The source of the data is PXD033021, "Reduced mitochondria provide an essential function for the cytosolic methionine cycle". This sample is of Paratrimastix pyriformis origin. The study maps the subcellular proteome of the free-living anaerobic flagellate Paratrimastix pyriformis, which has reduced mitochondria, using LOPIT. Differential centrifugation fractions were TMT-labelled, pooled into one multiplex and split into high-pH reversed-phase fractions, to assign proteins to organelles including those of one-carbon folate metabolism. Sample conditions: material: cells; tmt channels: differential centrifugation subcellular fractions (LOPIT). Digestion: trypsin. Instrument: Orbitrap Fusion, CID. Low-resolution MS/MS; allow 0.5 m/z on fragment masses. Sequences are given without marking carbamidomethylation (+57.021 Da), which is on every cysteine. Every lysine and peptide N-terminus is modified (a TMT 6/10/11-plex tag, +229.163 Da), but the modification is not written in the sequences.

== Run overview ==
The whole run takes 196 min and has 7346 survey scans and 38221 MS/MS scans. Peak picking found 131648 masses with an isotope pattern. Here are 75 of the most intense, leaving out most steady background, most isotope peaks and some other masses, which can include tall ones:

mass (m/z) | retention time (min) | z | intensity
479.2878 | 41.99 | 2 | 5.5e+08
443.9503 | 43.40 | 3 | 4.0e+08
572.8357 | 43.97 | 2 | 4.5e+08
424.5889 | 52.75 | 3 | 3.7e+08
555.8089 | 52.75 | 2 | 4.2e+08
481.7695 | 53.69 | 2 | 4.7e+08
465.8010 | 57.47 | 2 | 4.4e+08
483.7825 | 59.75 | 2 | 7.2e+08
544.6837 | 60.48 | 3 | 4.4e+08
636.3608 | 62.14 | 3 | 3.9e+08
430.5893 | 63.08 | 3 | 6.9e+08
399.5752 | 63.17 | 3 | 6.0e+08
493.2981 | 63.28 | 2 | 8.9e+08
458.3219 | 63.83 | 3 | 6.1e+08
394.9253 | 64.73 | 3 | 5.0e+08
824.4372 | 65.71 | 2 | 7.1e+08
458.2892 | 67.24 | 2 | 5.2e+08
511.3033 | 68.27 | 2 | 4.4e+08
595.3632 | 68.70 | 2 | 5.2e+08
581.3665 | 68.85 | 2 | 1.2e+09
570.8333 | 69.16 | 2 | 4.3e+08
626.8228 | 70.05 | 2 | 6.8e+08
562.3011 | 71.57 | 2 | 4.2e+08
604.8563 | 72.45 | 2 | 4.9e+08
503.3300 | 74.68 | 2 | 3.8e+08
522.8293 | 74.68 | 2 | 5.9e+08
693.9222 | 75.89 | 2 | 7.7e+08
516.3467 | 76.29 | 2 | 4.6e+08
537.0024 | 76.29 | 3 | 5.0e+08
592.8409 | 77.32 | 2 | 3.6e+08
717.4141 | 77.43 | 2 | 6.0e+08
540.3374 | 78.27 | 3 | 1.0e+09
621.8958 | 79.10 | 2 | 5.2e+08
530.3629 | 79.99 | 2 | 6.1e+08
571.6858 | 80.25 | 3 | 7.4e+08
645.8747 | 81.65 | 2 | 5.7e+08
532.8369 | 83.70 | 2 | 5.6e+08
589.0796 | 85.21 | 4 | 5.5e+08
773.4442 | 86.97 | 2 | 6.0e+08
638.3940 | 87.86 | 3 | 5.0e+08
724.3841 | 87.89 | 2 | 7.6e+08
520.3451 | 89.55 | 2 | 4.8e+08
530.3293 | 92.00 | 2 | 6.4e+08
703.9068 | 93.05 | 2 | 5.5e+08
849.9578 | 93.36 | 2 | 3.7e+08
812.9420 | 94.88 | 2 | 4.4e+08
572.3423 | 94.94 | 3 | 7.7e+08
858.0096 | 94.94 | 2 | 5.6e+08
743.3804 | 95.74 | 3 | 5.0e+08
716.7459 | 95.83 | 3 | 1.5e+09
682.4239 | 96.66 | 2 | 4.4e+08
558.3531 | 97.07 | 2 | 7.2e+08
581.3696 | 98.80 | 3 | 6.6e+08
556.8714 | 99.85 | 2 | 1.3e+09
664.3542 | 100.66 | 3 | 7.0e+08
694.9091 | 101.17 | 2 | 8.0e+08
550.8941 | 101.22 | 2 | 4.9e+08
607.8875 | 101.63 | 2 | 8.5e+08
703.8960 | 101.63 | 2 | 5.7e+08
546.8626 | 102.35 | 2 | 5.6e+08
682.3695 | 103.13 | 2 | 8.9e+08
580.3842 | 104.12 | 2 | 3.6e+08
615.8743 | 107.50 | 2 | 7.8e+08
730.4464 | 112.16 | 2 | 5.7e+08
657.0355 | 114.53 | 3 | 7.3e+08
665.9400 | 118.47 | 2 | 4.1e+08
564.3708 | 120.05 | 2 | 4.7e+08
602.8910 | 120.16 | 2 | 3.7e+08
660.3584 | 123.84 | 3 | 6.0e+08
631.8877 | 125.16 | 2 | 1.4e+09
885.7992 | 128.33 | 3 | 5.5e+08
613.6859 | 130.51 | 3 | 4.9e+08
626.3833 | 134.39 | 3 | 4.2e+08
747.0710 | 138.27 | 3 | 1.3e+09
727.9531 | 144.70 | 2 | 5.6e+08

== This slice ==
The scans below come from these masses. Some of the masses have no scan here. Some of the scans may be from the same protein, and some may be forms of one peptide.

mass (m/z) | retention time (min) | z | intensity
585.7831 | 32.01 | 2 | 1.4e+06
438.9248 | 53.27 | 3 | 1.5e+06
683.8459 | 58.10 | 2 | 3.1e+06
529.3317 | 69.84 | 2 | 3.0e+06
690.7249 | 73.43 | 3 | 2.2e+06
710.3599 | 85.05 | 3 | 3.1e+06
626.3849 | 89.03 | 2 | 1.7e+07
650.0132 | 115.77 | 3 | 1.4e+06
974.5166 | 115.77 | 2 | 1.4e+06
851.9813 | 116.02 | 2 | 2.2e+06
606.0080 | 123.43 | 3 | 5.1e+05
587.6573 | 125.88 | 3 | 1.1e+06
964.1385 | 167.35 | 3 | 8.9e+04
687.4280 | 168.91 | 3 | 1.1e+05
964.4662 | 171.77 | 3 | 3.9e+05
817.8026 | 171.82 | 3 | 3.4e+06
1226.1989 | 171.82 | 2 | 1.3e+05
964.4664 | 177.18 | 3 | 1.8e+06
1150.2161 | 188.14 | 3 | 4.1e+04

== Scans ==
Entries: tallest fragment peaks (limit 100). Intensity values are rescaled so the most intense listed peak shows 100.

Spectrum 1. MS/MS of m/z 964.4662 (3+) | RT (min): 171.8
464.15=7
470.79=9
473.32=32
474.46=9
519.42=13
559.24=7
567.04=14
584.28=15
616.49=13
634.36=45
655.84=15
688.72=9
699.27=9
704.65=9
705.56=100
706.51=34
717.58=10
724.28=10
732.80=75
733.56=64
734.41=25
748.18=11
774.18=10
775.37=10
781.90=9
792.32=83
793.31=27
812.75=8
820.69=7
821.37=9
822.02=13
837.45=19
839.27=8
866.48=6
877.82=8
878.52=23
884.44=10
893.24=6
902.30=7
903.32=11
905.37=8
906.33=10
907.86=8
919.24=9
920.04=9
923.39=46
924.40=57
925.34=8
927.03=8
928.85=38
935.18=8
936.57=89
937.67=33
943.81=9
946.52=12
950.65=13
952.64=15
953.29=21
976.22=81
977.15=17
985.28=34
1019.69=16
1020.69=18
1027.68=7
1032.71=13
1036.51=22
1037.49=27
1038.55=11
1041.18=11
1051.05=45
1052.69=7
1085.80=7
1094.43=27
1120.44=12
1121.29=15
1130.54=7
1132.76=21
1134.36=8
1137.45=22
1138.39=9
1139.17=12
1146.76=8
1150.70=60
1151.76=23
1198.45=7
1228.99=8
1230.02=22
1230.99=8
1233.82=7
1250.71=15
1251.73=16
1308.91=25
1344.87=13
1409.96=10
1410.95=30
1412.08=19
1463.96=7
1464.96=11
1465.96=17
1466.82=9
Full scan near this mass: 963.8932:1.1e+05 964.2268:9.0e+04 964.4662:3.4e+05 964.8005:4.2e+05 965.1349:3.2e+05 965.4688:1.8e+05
Suggested sequence: N(deam)DYTLVTIGDDGFLTLMSADNETR (0.95)
Explained peaks: 634.36 y5 | 705.56 y6 | 706.51 y6 isotope | 724.28 b4 | 748.18 b12++ | 775.37 y7-NH3 | 792.32 y7 | 793.31 y7 isotope | 821.37 b13++ | 837.45 b5 | 905.37 y8-H2O | 923.39 y8 | 928.85 b15++ | 936.57 b6 | 937.67 b6 isotope | 976.22 b16-H2O++ | 985.28 b16++ | 1036.51 y9 | 1037.49 b7 | 1038.55 b7 isotope | 1094.43 b18++ | 1132.76 b8-H2O | 1137.45 y10 | 1138.39 y10 isotope | 1150.70 b8 | 1151.76 b8 isotope | 1250.71 y11 | 1308.91 b22++

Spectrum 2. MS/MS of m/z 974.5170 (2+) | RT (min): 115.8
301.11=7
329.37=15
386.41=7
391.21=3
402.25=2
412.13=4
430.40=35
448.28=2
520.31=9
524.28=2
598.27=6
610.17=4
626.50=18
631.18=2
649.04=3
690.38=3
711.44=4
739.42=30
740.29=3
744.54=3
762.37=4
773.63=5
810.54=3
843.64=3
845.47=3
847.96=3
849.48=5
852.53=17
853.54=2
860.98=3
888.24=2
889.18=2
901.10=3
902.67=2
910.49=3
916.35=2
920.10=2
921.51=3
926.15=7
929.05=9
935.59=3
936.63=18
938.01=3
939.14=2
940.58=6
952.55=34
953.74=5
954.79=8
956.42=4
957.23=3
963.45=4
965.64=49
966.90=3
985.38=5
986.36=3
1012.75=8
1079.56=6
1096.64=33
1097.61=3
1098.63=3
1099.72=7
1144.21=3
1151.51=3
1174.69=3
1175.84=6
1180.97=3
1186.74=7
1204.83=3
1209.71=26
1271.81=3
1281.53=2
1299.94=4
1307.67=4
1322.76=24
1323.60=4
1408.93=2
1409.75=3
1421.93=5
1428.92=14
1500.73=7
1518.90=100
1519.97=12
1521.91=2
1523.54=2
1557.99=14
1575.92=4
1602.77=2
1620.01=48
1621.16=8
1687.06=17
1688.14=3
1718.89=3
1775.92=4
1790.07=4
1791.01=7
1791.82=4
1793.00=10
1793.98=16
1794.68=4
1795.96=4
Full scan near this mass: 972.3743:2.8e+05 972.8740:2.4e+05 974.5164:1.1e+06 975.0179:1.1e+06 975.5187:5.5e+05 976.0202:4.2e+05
Suggested sequence: VTPVLLCSSLEEESR (0.99)
Explained peaks: 329.37 b1 | 391.21 y3 | 430.40 b2 | 520.31 y4 | 626.50 b4 | 744.54 y6-H2O | 762.37 y6 | 810.54 y14++ | 849.48 y7 | 852.53 b6 | 853.54 b6 isotope | 936.63 y8 | 965.64 precursor-H2O++ | 1012.75 b7 | 1079.56 y9-NH3 | 1096.64 y9 | 1097.61 y9 isotope | 1099.72 b8 | 1186.74 b9 | 1209.71 y10 | 1299.94 b10 | 1322.76 y11 | 1323.60 y11 isotope | 1421.93 y12 | 1428.92 b11 | 1518.90 y13 | 1519.97 y13 isotope | 1557.99 b12 | 1620.01 y14 | 1621.16 y14 isotope | 1687.06 b13 | 1688.14 b13 isotope

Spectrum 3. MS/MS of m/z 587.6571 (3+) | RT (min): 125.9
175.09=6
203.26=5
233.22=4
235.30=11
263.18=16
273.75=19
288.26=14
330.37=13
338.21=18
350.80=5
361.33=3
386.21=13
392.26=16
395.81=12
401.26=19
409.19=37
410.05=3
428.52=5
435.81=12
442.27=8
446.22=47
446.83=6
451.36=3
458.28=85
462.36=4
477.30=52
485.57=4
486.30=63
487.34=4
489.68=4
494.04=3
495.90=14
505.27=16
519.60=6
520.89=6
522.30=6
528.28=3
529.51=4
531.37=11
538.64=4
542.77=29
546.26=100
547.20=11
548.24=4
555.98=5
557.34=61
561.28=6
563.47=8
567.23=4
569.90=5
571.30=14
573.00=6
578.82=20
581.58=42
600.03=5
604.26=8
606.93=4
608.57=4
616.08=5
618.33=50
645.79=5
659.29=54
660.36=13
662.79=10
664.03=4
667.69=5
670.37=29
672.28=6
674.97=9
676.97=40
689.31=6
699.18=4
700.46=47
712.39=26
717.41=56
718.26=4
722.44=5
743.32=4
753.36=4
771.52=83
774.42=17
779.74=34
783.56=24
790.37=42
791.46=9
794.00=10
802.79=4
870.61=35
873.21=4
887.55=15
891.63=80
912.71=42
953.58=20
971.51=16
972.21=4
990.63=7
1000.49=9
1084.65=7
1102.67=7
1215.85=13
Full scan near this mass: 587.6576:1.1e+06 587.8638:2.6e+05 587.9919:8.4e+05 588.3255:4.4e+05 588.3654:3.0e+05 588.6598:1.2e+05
Suggested sequence: LVEEAVTMLHAYR (0.99)
Explained peaks: 175.09 y1 | 273.75 y4++ | 330.37 y5++ | 338.21 y2 | 395.81 y6++ | 409.19 y3 | 410.05 y3 isotope | 435.81 b6++ | 442.27 b2 | 446.22 y7++ | 477.30 b7-H2O++ | 486.30 b7++ | 495.90 y8++ | 528.28 y4-H2O | 531.37 y9++ | 542.77 b8-H2O++ | 546.26 y4 | 547.20 y4 isotope | 571.30 b3 | 581.58 precursor-H2O+++ | 608.57 b9++ | 659.29 y5 | 676.97 b10++ | 700.46 b4 | 712.39 b11++ | 753.36 b5-H2O | 771.52 b5 | 790.37 y6 | 791.46 y6 isotope | 794.00 b12++ | 870.61 b6 | 891.63 y7 | 953.58 b7-H2O | 971.51 b7 | 990.63 y8 | 1084.65 b8-H2O | 1102.67 b8 | 1215.85 b9

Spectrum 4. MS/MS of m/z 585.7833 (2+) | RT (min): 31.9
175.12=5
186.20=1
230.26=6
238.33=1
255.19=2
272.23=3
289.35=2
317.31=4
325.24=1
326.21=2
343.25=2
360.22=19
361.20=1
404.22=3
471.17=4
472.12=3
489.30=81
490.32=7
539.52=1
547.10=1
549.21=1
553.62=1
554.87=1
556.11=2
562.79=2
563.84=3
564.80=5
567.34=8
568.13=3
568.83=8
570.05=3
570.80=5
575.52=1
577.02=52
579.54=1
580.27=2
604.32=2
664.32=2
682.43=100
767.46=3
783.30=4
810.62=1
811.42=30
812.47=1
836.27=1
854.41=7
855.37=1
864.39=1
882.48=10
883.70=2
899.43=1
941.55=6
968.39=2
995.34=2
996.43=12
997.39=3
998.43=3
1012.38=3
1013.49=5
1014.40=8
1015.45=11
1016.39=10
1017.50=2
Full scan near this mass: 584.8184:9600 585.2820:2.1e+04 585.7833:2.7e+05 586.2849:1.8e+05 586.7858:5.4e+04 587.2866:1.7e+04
Suggested sequence: SSYDEANR (0.99)
Explained peaks: 175.12 y1 | 272.23 y2-NH3 | 317.31 b1 | 343.25 y3-NH3 | 360.22 y3 | 361.20 y3 isotope | 404.22 b2 | 489.30 y4 | 490.32 y4 isotope | 567.34 b3 | 577.02 precursor-H2O++ | 604.32 y5 | 682.43 b4 | 767.46 y6 | 811.42 b5 | 812.47 b5 isotope | 882.48 b6 | 996.43 b7 | 997.39 b7 isotope

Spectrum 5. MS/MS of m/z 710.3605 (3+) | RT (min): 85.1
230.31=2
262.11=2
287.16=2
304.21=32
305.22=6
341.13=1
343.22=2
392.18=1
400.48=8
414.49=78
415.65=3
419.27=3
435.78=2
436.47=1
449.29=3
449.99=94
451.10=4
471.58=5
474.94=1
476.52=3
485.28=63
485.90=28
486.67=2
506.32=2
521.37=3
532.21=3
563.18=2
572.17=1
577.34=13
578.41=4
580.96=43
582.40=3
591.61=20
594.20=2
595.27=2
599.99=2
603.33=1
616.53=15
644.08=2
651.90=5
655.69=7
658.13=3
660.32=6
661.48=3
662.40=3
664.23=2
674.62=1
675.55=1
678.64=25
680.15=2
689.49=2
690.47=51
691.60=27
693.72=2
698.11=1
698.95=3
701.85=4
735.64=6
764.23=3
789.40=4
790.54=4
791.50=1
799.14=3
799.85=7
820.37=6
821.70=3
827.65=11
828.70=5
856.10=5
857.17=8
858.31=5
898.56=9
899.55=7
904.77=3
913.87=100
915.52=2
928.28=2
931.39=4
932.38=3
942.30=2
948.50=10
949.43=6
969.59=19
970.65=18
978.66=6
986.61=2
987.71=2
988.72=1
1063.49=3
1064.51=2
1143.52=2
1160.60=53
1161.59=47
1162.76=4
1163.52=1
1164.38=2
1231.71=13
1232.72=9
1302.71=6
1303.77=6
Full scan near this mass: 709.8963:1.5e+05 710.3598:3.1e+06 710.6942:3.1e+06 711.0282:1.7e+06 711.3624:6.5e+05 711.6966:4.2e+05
Suggested sequence: LYALHAAPDQCGALDER (0.99)
Explained peaks: 304.21 y2 | 414.49 b5++ | 419.27 y3 | 449.99 b6++ | 485.28 b7++ | 506.32 b2 | 577.34 b3 | 578.41 b3 isotope | 580.96 y10++ | 591.61 b9++ | 616.53 y11++ | 651.90 y12++ | 660.32 y6 | 661.48 y6 isotope | 690.47 b4 | 691.60 b4 isotope | 820.37 y7 | 827.65 b5 | 828.70 b5 isotope | 856.10 b14++ | 898.56 b6 | 913.87 b15++ | 931.39 y8-NH3 | 948.50 y8 | 949.43 y8 isotope | 969.59 b7 | 1063.49 y9 | 1064.51 y9 isotope | 1160.60 y10 | 1161.59 y10 isotope | 1231.71 y11 | 1232.72 y11 isotope | 1302.71 y12

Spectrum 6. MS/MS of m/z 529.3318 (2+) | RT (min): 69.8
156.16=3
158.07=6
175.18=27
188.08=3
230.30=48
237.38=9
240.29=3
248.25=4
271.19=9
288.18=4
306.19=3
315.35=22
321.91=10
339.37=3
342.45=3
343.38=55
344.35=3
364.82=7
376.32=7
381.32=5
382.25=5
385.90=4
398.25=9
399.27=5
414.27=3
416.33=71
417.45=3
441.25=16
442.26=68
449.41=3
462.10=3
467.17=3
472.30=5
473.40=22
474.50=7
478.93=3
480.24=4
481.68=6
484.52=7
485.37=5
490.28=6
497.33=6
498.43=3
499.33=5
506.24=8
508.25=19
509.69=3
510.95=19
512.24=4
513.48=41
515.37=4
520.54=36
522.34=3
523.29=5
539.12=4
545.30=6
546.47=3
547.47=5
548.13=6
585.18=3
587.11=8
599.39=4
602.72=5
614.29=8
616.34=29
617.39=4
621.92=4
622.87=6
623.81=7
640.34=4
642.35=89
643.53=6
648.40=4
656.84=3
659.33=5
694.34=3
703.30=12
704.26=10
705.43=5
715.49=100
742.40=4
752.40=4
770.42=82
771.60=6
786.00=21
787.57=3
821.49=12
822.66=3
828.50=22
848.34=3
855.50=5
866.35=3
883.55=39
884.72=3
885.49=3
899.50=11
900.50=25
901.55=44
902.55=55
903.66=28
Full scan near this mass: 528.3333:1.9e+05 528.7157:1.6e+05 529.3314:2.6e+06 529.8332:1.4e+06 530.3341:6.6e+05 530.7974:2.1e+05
Suggested sequence: IVAEQLR (0.99)
Explained peaks: 175.18 y1 | 271.19 y2-NH3 | 288.18 y2 | 315.35 a1 | 343.38 b1 | 398.25 y3-H2O | 414.27 a2 | 416.33 y3 | 417.45 y3 isotope | 442.26 b2 | 513.48 b3 | 520.54 precursor-H2O++ | 545.30 y4 | 599.39 y5-NH3 | 616.34 y5 | 617.39 y5 isotope | 642.35 b4 | 643.53 b4 isotope | 715.49 y6 | 752.40 b5-H2O | 770.42 b5 | 771.60 b5 isotope | 883.55 b6 | 884.72 b6 isotope

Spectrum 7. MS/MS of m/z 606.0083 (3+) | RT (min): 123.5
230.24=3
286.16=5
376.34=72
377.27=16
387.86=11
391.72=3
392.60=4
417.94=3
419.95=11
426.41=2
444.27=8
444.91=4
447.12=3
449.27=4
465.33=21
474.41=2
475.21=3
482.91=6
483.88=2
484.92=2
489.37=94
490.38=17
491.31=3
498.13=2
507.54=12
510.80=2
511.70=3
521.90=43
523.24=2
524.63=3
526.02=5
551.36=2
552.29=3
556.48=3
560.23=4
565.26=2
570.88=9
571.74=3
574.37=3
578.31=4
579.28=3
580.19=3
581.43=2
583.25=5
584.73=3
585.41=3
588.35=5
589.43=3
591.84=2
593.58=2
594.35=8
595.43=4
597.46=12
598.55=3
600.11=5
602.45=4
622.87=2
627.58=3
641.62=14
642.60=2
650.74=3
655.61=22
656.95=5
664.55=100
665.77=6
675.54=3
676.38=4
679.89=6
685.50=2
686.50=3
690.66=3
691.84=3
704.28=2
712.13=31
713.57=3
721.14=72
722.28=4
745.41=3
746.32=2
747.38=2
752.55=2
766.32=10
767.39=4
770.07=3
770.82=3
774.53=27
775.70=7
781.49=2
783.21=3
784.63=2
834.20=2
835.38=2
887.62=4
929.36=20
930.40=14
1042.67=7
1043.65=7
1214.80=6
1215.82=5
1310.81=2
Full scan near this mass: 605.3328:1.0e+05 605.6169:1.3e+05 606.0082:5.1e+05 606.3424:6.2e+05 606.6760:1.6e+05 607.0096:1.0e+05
Suggested sequence: NYVCYLN(deam)GLLK (0.99)
Explained peaks: 376.34 y1 | 377.27 y1 isotope | 387.86 y5++ | 444.27 y6++ | 465.33 b5++ | 489.37 y2 | 490.38 y2 isotope | 507.54 b2 | 521.90 b6++ | 602.45 y3 | 641.62 y4-H2O | 642.60 y4-H2O isotope | 655.61 y9++ or b9-H2O++ | 664.55 b9++ | 712.13 b10-H2O++ | 721.14 b10++ | 766.32 b4 | 767.39 b4 isotope | 774.53 y5 | 775.70 y5 isotope | 887.62 y6 | 929.36 b5 | 930.40 b5 isotope | 1042.67 b6

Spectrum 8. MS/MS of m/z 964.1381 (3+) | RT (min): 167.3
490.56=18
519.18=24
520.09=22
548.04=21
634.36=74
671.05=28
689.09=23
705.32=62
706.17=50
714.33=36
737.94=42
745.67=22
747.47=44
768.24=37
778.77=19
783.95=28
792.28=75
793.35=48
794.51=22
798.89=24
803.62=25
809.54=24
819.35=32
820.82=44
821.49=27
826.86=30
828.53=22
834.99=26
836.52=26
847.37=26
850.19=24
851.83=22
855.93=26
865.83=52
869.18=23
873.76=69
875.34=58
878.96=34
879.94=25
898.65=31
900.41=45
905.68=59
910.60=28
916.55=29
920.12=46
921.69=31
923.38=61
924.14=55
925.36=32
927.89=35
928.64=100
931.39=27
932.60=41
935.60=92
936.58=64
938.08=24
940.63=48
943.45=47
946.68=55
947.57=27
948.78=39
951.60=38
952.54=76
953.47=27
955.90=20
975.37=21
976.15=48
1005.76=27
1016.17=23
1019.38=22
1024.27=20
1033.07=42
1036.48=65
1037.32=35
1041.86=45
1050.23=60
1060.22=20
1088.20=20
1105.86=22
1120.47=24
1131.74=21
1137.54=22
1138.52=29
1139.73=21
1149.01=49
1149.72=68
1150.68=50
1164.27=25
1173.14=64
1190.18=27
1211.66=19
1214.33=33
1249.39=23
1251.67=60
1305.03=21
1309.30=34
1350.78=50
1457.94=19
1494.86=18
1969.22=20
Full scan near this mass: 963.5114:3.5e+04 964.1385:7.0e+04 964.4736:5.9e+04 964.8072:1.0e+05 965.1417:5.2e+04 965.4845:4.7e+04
Relative to scan 1, the neutral mass is about 0.98 Da lighter. Shared peaks include that scan's y5, y6, y7, y8, y9 and y10.
Suggested sequence: NDYTLVTIGDDGFLTLMSADNETR (0.90)
Explained peaks: 519.18 y4 | 634.36 y5 | 705.32 y6 | 747.47 b12++ | 792.28 y7 | 793.35 y7 isotope | 820.82 b13++ | 836.52 b5 | 923.38 y8 | 927.89 y17++ or b15++ | 935.60 b6 | 936.58 b6 isotope | 1036.48 y9 | 1037.32 y9 isotope | 1050.23 b17++ | 1120.47 y10-NH3 or b19-H2O++ | 1131.74 b8-H2O | 1137.54 y10 | 1149.72 b8 | 1150.68 b8 isotope

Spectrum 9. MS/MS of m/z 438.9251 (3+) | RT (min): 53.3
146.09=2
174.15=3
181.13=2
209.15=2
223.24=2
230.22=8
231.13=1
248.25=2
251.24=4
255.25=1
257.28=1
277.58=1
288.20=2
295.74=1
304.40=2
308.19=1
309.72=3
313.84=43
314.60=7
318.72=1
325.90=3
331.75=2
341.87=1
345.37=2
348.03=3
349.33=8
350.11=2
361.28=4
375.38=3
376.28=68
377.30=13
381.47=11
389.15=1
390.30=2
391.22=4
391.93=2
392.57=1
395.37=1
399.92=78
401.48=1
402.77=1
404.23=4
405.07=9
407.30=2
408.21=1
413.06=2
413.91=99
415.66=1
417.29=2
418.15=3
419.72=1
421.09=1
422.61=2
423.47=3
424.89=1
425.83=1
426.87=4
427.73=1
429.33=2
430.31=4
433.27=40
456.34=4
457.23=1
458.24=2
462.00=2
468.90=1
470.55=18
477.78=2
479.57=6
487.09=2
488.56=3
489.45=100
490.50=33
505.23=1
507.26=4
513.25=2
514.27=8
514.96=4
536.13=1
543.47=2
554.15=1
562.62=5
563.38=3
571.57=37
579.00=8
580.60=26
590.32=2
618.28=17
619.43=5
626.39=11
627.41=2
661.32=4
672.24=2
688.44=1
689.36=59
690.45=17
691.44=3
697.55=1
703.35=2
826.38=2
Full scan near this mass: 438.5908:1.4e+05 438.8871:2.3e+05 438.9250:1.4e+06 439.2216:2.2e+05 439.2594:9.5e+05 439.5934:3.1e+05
Suggested sequence: MEQAHLK (0.99)
Explained peaks: 313.84 y3++ | 349.33 y4++ | 361.28 b1 | 376.28 y1 | 377.30 y1 isotope | 413.91 b5++ | 433.27 precursor-H2O+++ | 470.55 b6++ | 489.45 y2 | 490.50 y2 isotope | 618.28 b3 | 619.43 b3 isotope | 626.39 y3 | 627.41 y3 isotope | 689.36 b4 | 690.45 b4 isotope | 826.38 b5

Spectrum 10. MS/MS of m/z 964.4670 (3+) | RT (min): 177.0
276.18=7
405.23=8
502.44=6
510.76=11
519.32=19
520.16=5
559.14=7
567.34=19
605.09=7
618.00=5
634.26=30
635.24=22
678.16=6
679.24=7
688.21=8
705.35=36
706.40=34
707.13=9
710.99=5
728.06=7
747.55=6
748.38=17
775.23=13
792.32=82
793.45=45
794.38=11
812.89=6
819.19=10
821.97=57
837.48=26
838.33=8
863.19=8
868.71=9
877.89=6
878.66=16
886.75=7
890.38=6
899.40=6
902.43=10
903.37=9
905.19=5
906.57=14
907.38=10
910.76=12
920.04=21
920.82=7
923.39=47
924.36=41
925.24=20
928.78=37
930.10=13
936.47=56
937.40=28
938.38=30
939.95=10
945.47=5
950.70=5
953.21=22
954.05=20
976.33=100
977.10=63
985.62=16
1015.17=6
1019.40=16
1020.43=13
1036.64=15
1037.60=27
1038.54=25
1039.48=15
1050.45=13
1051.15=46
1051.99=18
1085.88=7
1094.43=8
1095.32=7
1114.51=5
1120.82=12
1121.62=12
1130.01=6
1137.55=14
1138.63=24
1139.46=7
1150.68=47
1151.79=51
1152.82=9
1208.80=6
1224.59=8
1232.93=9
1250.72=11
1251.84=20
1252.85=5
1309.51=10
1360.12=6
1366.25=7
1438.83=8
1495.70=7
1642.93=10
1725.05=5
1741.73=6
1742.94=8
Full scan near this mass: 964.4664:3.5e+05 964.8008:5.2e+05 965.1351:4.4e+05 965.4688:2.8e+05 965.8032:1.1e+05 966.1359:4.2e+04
Same precursor as scan 1, but 5 min later. Recurring here: scan 1's b15++, b18++, y5, y6, y7, y8, y10 and y11.
Suggested sequence: N(deam)DYTLVTIGDDGFLTLMSADNETR (0.95)
Explained peaks: 276.18 y2 | 405.23 y3 | 519.32 y4 | 520.16 y4 isotope | 634.26 y5 | 688.21 y6-NH3 | 705.35 y6 | 728.06 y13++ | 792.32 y7 | 793.45 y7 isotope | 837.48 b5 | 838.33 b5 isotope | 877.89 b14++ | 923.39 y8 | 928.78 b15++ | 936.47 b6 | 937.40 b6 isotope | 976.33 b16-H2O++ | 1037.60 b7 | 1050.45 b17++ | 1094.43 b18++ | 1137.55 y10 | 1150.68 b8 | 1250.72 y11 | 1741.73 y16

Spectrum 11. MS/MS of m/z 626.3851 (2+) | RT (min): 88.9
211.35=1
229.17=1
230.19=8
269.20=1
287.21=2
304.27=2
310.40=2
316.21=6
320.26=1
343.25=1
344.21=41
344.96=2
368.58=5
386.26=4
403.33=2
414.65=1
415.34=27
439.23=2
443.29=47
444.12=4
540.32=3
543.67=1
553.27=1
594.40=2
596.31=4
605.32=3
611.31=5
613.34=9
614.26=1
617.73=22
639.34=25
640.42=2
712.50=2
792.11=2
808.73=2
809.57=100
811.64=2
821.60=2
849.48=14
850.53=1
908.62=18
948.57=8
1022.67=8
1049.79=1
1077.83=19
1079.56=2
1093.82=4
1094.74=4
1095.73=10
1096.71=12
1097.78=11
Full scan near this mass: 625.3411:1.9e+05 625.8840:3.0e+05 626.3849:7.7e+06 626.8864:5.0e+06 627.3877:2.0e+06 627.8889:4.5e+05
Suggested sequence: NVPVPIVER (0.99)
Explained peaks: 316.21 a1 | 344.21 b1 | 386.26 y3-NH3 | 415.34 a2 | 443.29 b2 | 444.12 b2 isotope | 540.32 b3 | 596.31 y5-NH3 | 611.31 a4 | 613.34 y5 | 614.26 y5 isotope | 639.34 b4 | 640.42 b4 isotope | 809.57 y7 | 821.60 a6 | 849.48 b6 | 850.53 b6 isotope | 908.62 y8 | 948.57 b7 | 1077.83 b8

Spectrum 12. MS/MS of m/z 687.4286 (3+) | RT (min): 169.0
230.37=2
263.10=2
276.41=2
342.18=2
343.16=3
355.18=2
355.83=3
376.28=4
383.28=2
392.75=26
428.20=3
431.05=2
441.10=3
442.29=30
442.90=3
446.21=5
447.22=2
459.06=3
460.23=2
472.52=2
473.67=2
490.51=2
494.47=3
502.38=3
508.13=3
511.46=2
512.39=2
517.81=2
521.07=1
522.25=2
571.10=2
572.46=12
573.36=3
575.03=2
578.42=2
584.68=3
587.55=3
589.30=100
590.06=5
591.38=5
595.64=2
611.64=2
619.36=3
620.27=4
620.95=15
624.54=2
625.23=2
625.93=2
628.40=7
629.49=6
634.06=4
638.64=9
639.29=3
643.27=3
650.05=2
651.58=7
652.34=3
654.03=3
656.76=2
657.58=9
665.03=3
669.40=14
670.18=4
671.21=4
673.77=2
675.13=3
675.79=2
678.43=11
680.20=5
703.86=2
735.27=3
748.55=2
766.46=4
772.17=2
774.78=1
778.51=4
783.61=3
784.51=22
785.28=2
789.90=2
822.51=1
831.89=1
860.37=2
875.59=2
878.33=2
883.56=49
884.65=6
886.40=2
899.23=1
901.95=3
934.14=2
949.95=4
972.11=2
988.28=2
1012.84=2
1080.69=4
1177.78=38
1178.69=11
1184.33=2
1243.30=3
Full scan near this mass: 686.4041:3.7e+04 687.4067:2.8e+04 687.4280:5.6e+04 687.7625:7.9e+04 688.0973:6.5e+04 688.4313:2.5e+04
Suggested sequence: LSAALVVPPPISLGLLDR (0.90)
Explained peaks: 392.75 b6++ | 442.29 b7++ | 572.46 b4 | 589.30 y11++ | 638.64 y12++ | 657.58 a5 | 669.40 y6-NH3 | 784.51 b6 | 883.56 b7 | 884.65 b7 isotope | 1080.69 y10 | 1177.78 y11 | 1178.69 y11 isotope

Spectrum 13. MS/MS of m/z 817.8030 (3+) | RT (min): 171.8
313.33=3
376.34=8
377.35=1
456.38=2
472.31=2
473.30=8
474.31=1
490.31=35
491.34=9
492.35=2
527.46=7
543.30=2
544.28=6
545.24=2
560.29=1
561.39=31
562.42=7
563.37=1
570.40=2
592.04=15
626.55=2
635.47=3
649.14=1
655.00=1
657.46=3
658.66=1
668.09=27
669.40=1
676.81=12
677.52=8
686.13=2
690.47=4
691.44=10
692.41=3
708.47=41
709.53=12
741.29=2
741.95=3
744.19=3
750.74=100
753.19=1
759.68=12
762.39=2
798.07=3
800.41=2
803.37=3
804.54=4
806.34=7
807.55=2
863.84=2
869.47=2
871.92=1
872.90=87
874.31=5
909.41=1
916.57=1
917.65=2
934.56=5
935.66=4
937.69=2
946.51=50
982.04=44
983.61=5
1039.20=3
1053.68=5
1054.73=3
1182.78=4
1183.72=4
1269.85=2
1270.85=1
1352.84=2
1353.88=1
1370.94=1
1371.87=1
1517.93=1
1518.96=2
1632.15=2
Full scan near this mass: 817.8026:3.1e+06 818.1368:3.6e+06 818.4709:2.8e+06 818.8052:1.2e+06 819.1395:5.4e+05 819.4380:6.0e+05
Suggested sequence: LLNSPDLAESTFLIFANK (0.99)
Explained peaks: 376.34 y1 | 377.35 y1 isotope | 456.38 b2 | 472.31 y2-H2O | 473.30 y2-NH3 | 474.31 y2-NH3 isotope | 490.31 y2 | 491.34 y2 isotope | 544.28 y3-NH3 | 545.24 y3-NH3 isotope | 561.39 y3 | 562.42 y3 isotope | 570.40 b3 | 592.04 b9++ or y8++ | 657.46 b4 | 676.81 b11-H2O++ | 686.13 b11++ | 690.47 y4-H2O | 708.47 y4 | 709.53 y4 isotope | 750.74 b12-H2O++ | 759.68 b12++ | 804.54 y5-NH3 | 872.90 b14++ | 934.56 y6 | 946.51 b15++ | 982.04 b16++ | 1053.68 b8 | 1054.73 b8 isotope

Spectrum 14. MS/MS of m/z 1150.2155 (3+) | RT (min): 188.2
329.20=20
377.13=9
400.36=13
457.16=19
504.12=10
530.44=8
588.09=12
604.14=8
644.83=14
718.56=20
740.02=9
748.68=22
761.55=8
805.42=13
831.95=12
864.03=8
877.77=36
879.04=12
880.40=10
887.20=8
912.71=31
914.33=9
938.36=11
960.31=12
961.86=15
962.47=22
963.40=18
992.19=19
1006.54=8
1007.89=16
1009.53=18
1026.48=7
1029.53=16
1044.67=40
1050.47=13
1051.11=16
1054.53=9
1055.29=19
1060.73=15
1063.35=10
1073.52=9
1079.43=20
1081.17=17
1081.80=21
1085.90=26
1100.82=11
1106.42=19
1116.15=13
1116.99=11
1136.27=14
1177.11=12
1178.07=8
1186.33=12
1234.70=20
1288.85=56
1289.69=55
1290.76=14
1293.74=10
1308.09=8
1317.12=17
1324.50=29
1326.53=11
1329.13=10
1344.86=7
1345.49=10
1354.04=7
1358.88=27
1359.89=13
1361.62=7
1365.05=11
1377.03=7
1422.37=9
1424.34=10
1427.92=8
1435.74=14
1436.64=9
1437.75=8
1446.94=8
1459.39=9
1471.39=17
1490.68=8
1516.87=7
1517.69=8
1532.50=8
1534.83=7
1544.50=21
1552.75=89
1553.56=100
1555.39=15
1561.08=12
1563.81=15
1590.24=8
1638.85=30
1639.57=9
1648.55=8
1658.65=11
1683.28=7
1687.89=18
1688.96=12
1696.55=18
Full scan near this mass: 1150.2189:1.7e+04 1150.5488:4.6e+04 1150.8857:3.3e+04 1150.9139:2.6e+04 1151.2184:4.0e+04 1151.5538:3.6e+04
Suggested sequence: no peptide assigned

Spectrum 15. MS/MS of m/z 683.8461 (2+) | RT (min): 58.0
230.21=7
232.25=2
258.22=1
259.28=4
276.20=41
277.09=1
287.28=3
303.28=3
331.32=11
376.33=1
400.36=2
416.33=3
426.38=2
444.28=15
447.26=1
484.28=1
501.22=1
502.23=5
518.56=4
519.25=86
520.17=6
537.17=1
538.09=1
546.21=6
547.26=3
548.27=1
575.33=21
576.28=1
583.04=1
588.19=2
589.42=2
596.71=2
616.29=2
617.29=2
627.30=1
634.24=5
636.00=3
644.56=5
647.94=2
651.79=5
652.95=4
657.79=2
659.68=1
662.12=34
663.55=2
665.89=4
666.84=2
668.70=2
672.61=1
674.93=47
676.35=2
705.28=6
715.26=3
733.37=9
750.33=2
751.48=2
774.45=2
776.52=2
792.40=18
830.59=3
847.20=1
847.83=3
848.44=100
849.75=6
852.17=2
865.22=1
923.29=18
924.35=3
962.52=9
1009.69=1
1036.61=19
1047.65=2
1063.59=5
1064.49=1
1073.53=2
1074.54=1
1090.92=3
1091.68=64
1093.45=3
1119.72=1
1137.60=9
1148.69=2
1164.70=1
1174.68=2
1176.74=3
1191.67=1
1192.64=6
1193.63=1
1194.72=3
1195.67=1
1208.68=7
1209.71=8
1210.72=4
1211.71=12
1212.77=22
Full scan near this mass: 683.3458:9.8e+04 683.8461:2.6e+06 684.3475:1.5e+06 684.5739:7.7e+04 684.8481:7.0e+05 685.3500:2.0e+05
Against scan 8, this peptide measures about 1523.71 Da lighter. Shared peaks include that scan's y4, y5, y6, y7, y8 and y9.
Suggested sequence: TLMSADNETR (0.99)
Explained peaks: 276.20 y2 | 303.28 a1 | 331.32 b1 | 416.33 a2 | 426.38 b2-H2O | 444.28 b2 | 502.23 y4-NH3 | 519.25 y4 | 520.17 y4 isotope | 575.33 b3 | 576.28 b3 isotope | 616.29 y5-H2O | 634.24 y5 | 674.93 precursor-H2O++ | 705.28 y6 | 733.37 b5 | 792.40 y7 | 848.44 b6 | 923.29 y8 | 924.35 y8 isotope | 962.52 b7 | 1036.61 y9 | 1073.53 b8-H2O | 1091.68 b8 | 1174.68 b9-H2O | 1192.64 b9 | 1193.63 b9 isotope

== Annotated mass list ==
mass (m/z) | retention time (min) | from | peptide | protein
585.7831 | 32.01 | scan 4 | SSYDEANR | Eukaryotic translation initiation factor 5A (A0ABQ8UHU4)
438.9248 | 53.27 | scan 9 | MEQAHLK | Uncharacterized protein (A0ABQ8UMV8)
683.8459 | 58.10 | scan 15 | TLMSADNETR | Eukaryotic translation initiation factor 5A (A0ABQ8UHU4)
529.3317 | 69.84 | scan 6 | IVAEQLR | Uncharacterized protein (A0ABQ8UMV8)
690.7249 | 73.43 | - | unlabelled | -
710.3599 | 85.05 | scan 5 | LYALHAAPDQCGALDER | Uncharacterized protein (A0ABQ8UMV8)
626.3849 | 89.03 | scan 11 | NVPVPIVER | Eukaryotic translation initiation factor 5A (A0ABQ8UHU4)
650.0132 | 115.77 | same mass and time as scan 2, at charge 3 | VTPVLLCSSLEEESR | Uncharacterized protein (A0ABQ8UMV8)
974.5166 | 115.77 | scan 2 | VTPVLLCSSLEEESR | Uncharacterized protein (A0ABQ8UMV8)
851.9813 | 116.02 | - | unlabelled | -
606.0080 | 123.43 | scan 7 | NYVCYLN(deam)GLLK | Uncharacterized protein (A0ABQ8UMV8)
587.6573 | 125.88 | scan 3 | LVEEAVTMLHAYR | Uncharacterized protein (A0ABQ8UMV8)
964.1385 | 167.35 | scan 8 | NDYTLVTIGDDGFLTLMSADNETR | Eukaryotic translation initiation factor 5A (A0ABQ8UHU4)
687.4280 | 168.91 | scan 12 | LSAALVVPPPISLGLLDR | Uncharacterized protein (A0ABQ8UMV8)
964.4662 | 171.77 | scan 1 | N(deam)DYTLVTIGDDGFLTLMSADNETR | Eukaryotic translation initiation factor 5A (A0ABQ8UHU4)
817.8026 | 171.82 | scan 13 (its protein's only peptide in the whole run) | LLNSPDLAESTFLIFANK | ADP-ribosylation factor 1 (A0ABQ8UJ82) (rests on one peptide)
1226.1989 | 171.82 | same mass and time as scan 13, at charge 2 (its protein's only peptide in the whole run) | LLNSPDLAESTFLIFANK | ADP-ribosylation factor 1 (A0ABQ8UJ82) (rests on one peptide)
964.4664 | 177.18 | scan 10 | N(deam)DYTLVTIGDDGFLTLMSADNETR | Eukaryotic translation initiation factor 5A (A0ABQ8UHU4)
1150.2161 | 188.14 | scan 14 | unlabelled | -

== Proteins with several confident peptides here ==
- Scans 1, 4, 8, 10, 11 and 15: 4 peptides of Eukaryotic translation initiation factor 5A (PAPYR_5314, A0ABQ8UHU4). These scans cover residues 81-113 and 129-136 of its 161 residues.
- Scans 2, 3, 5, 6, 7, 9 and 12: 7 peptides of Uncharacterized protein (PAPYR_5637, A0ABQ8UMV8). These scans cover residues 110-116, 264-296, 1056-1062, 1073-1085, 1105-1115 and 1152-1168 of its 1349 residues.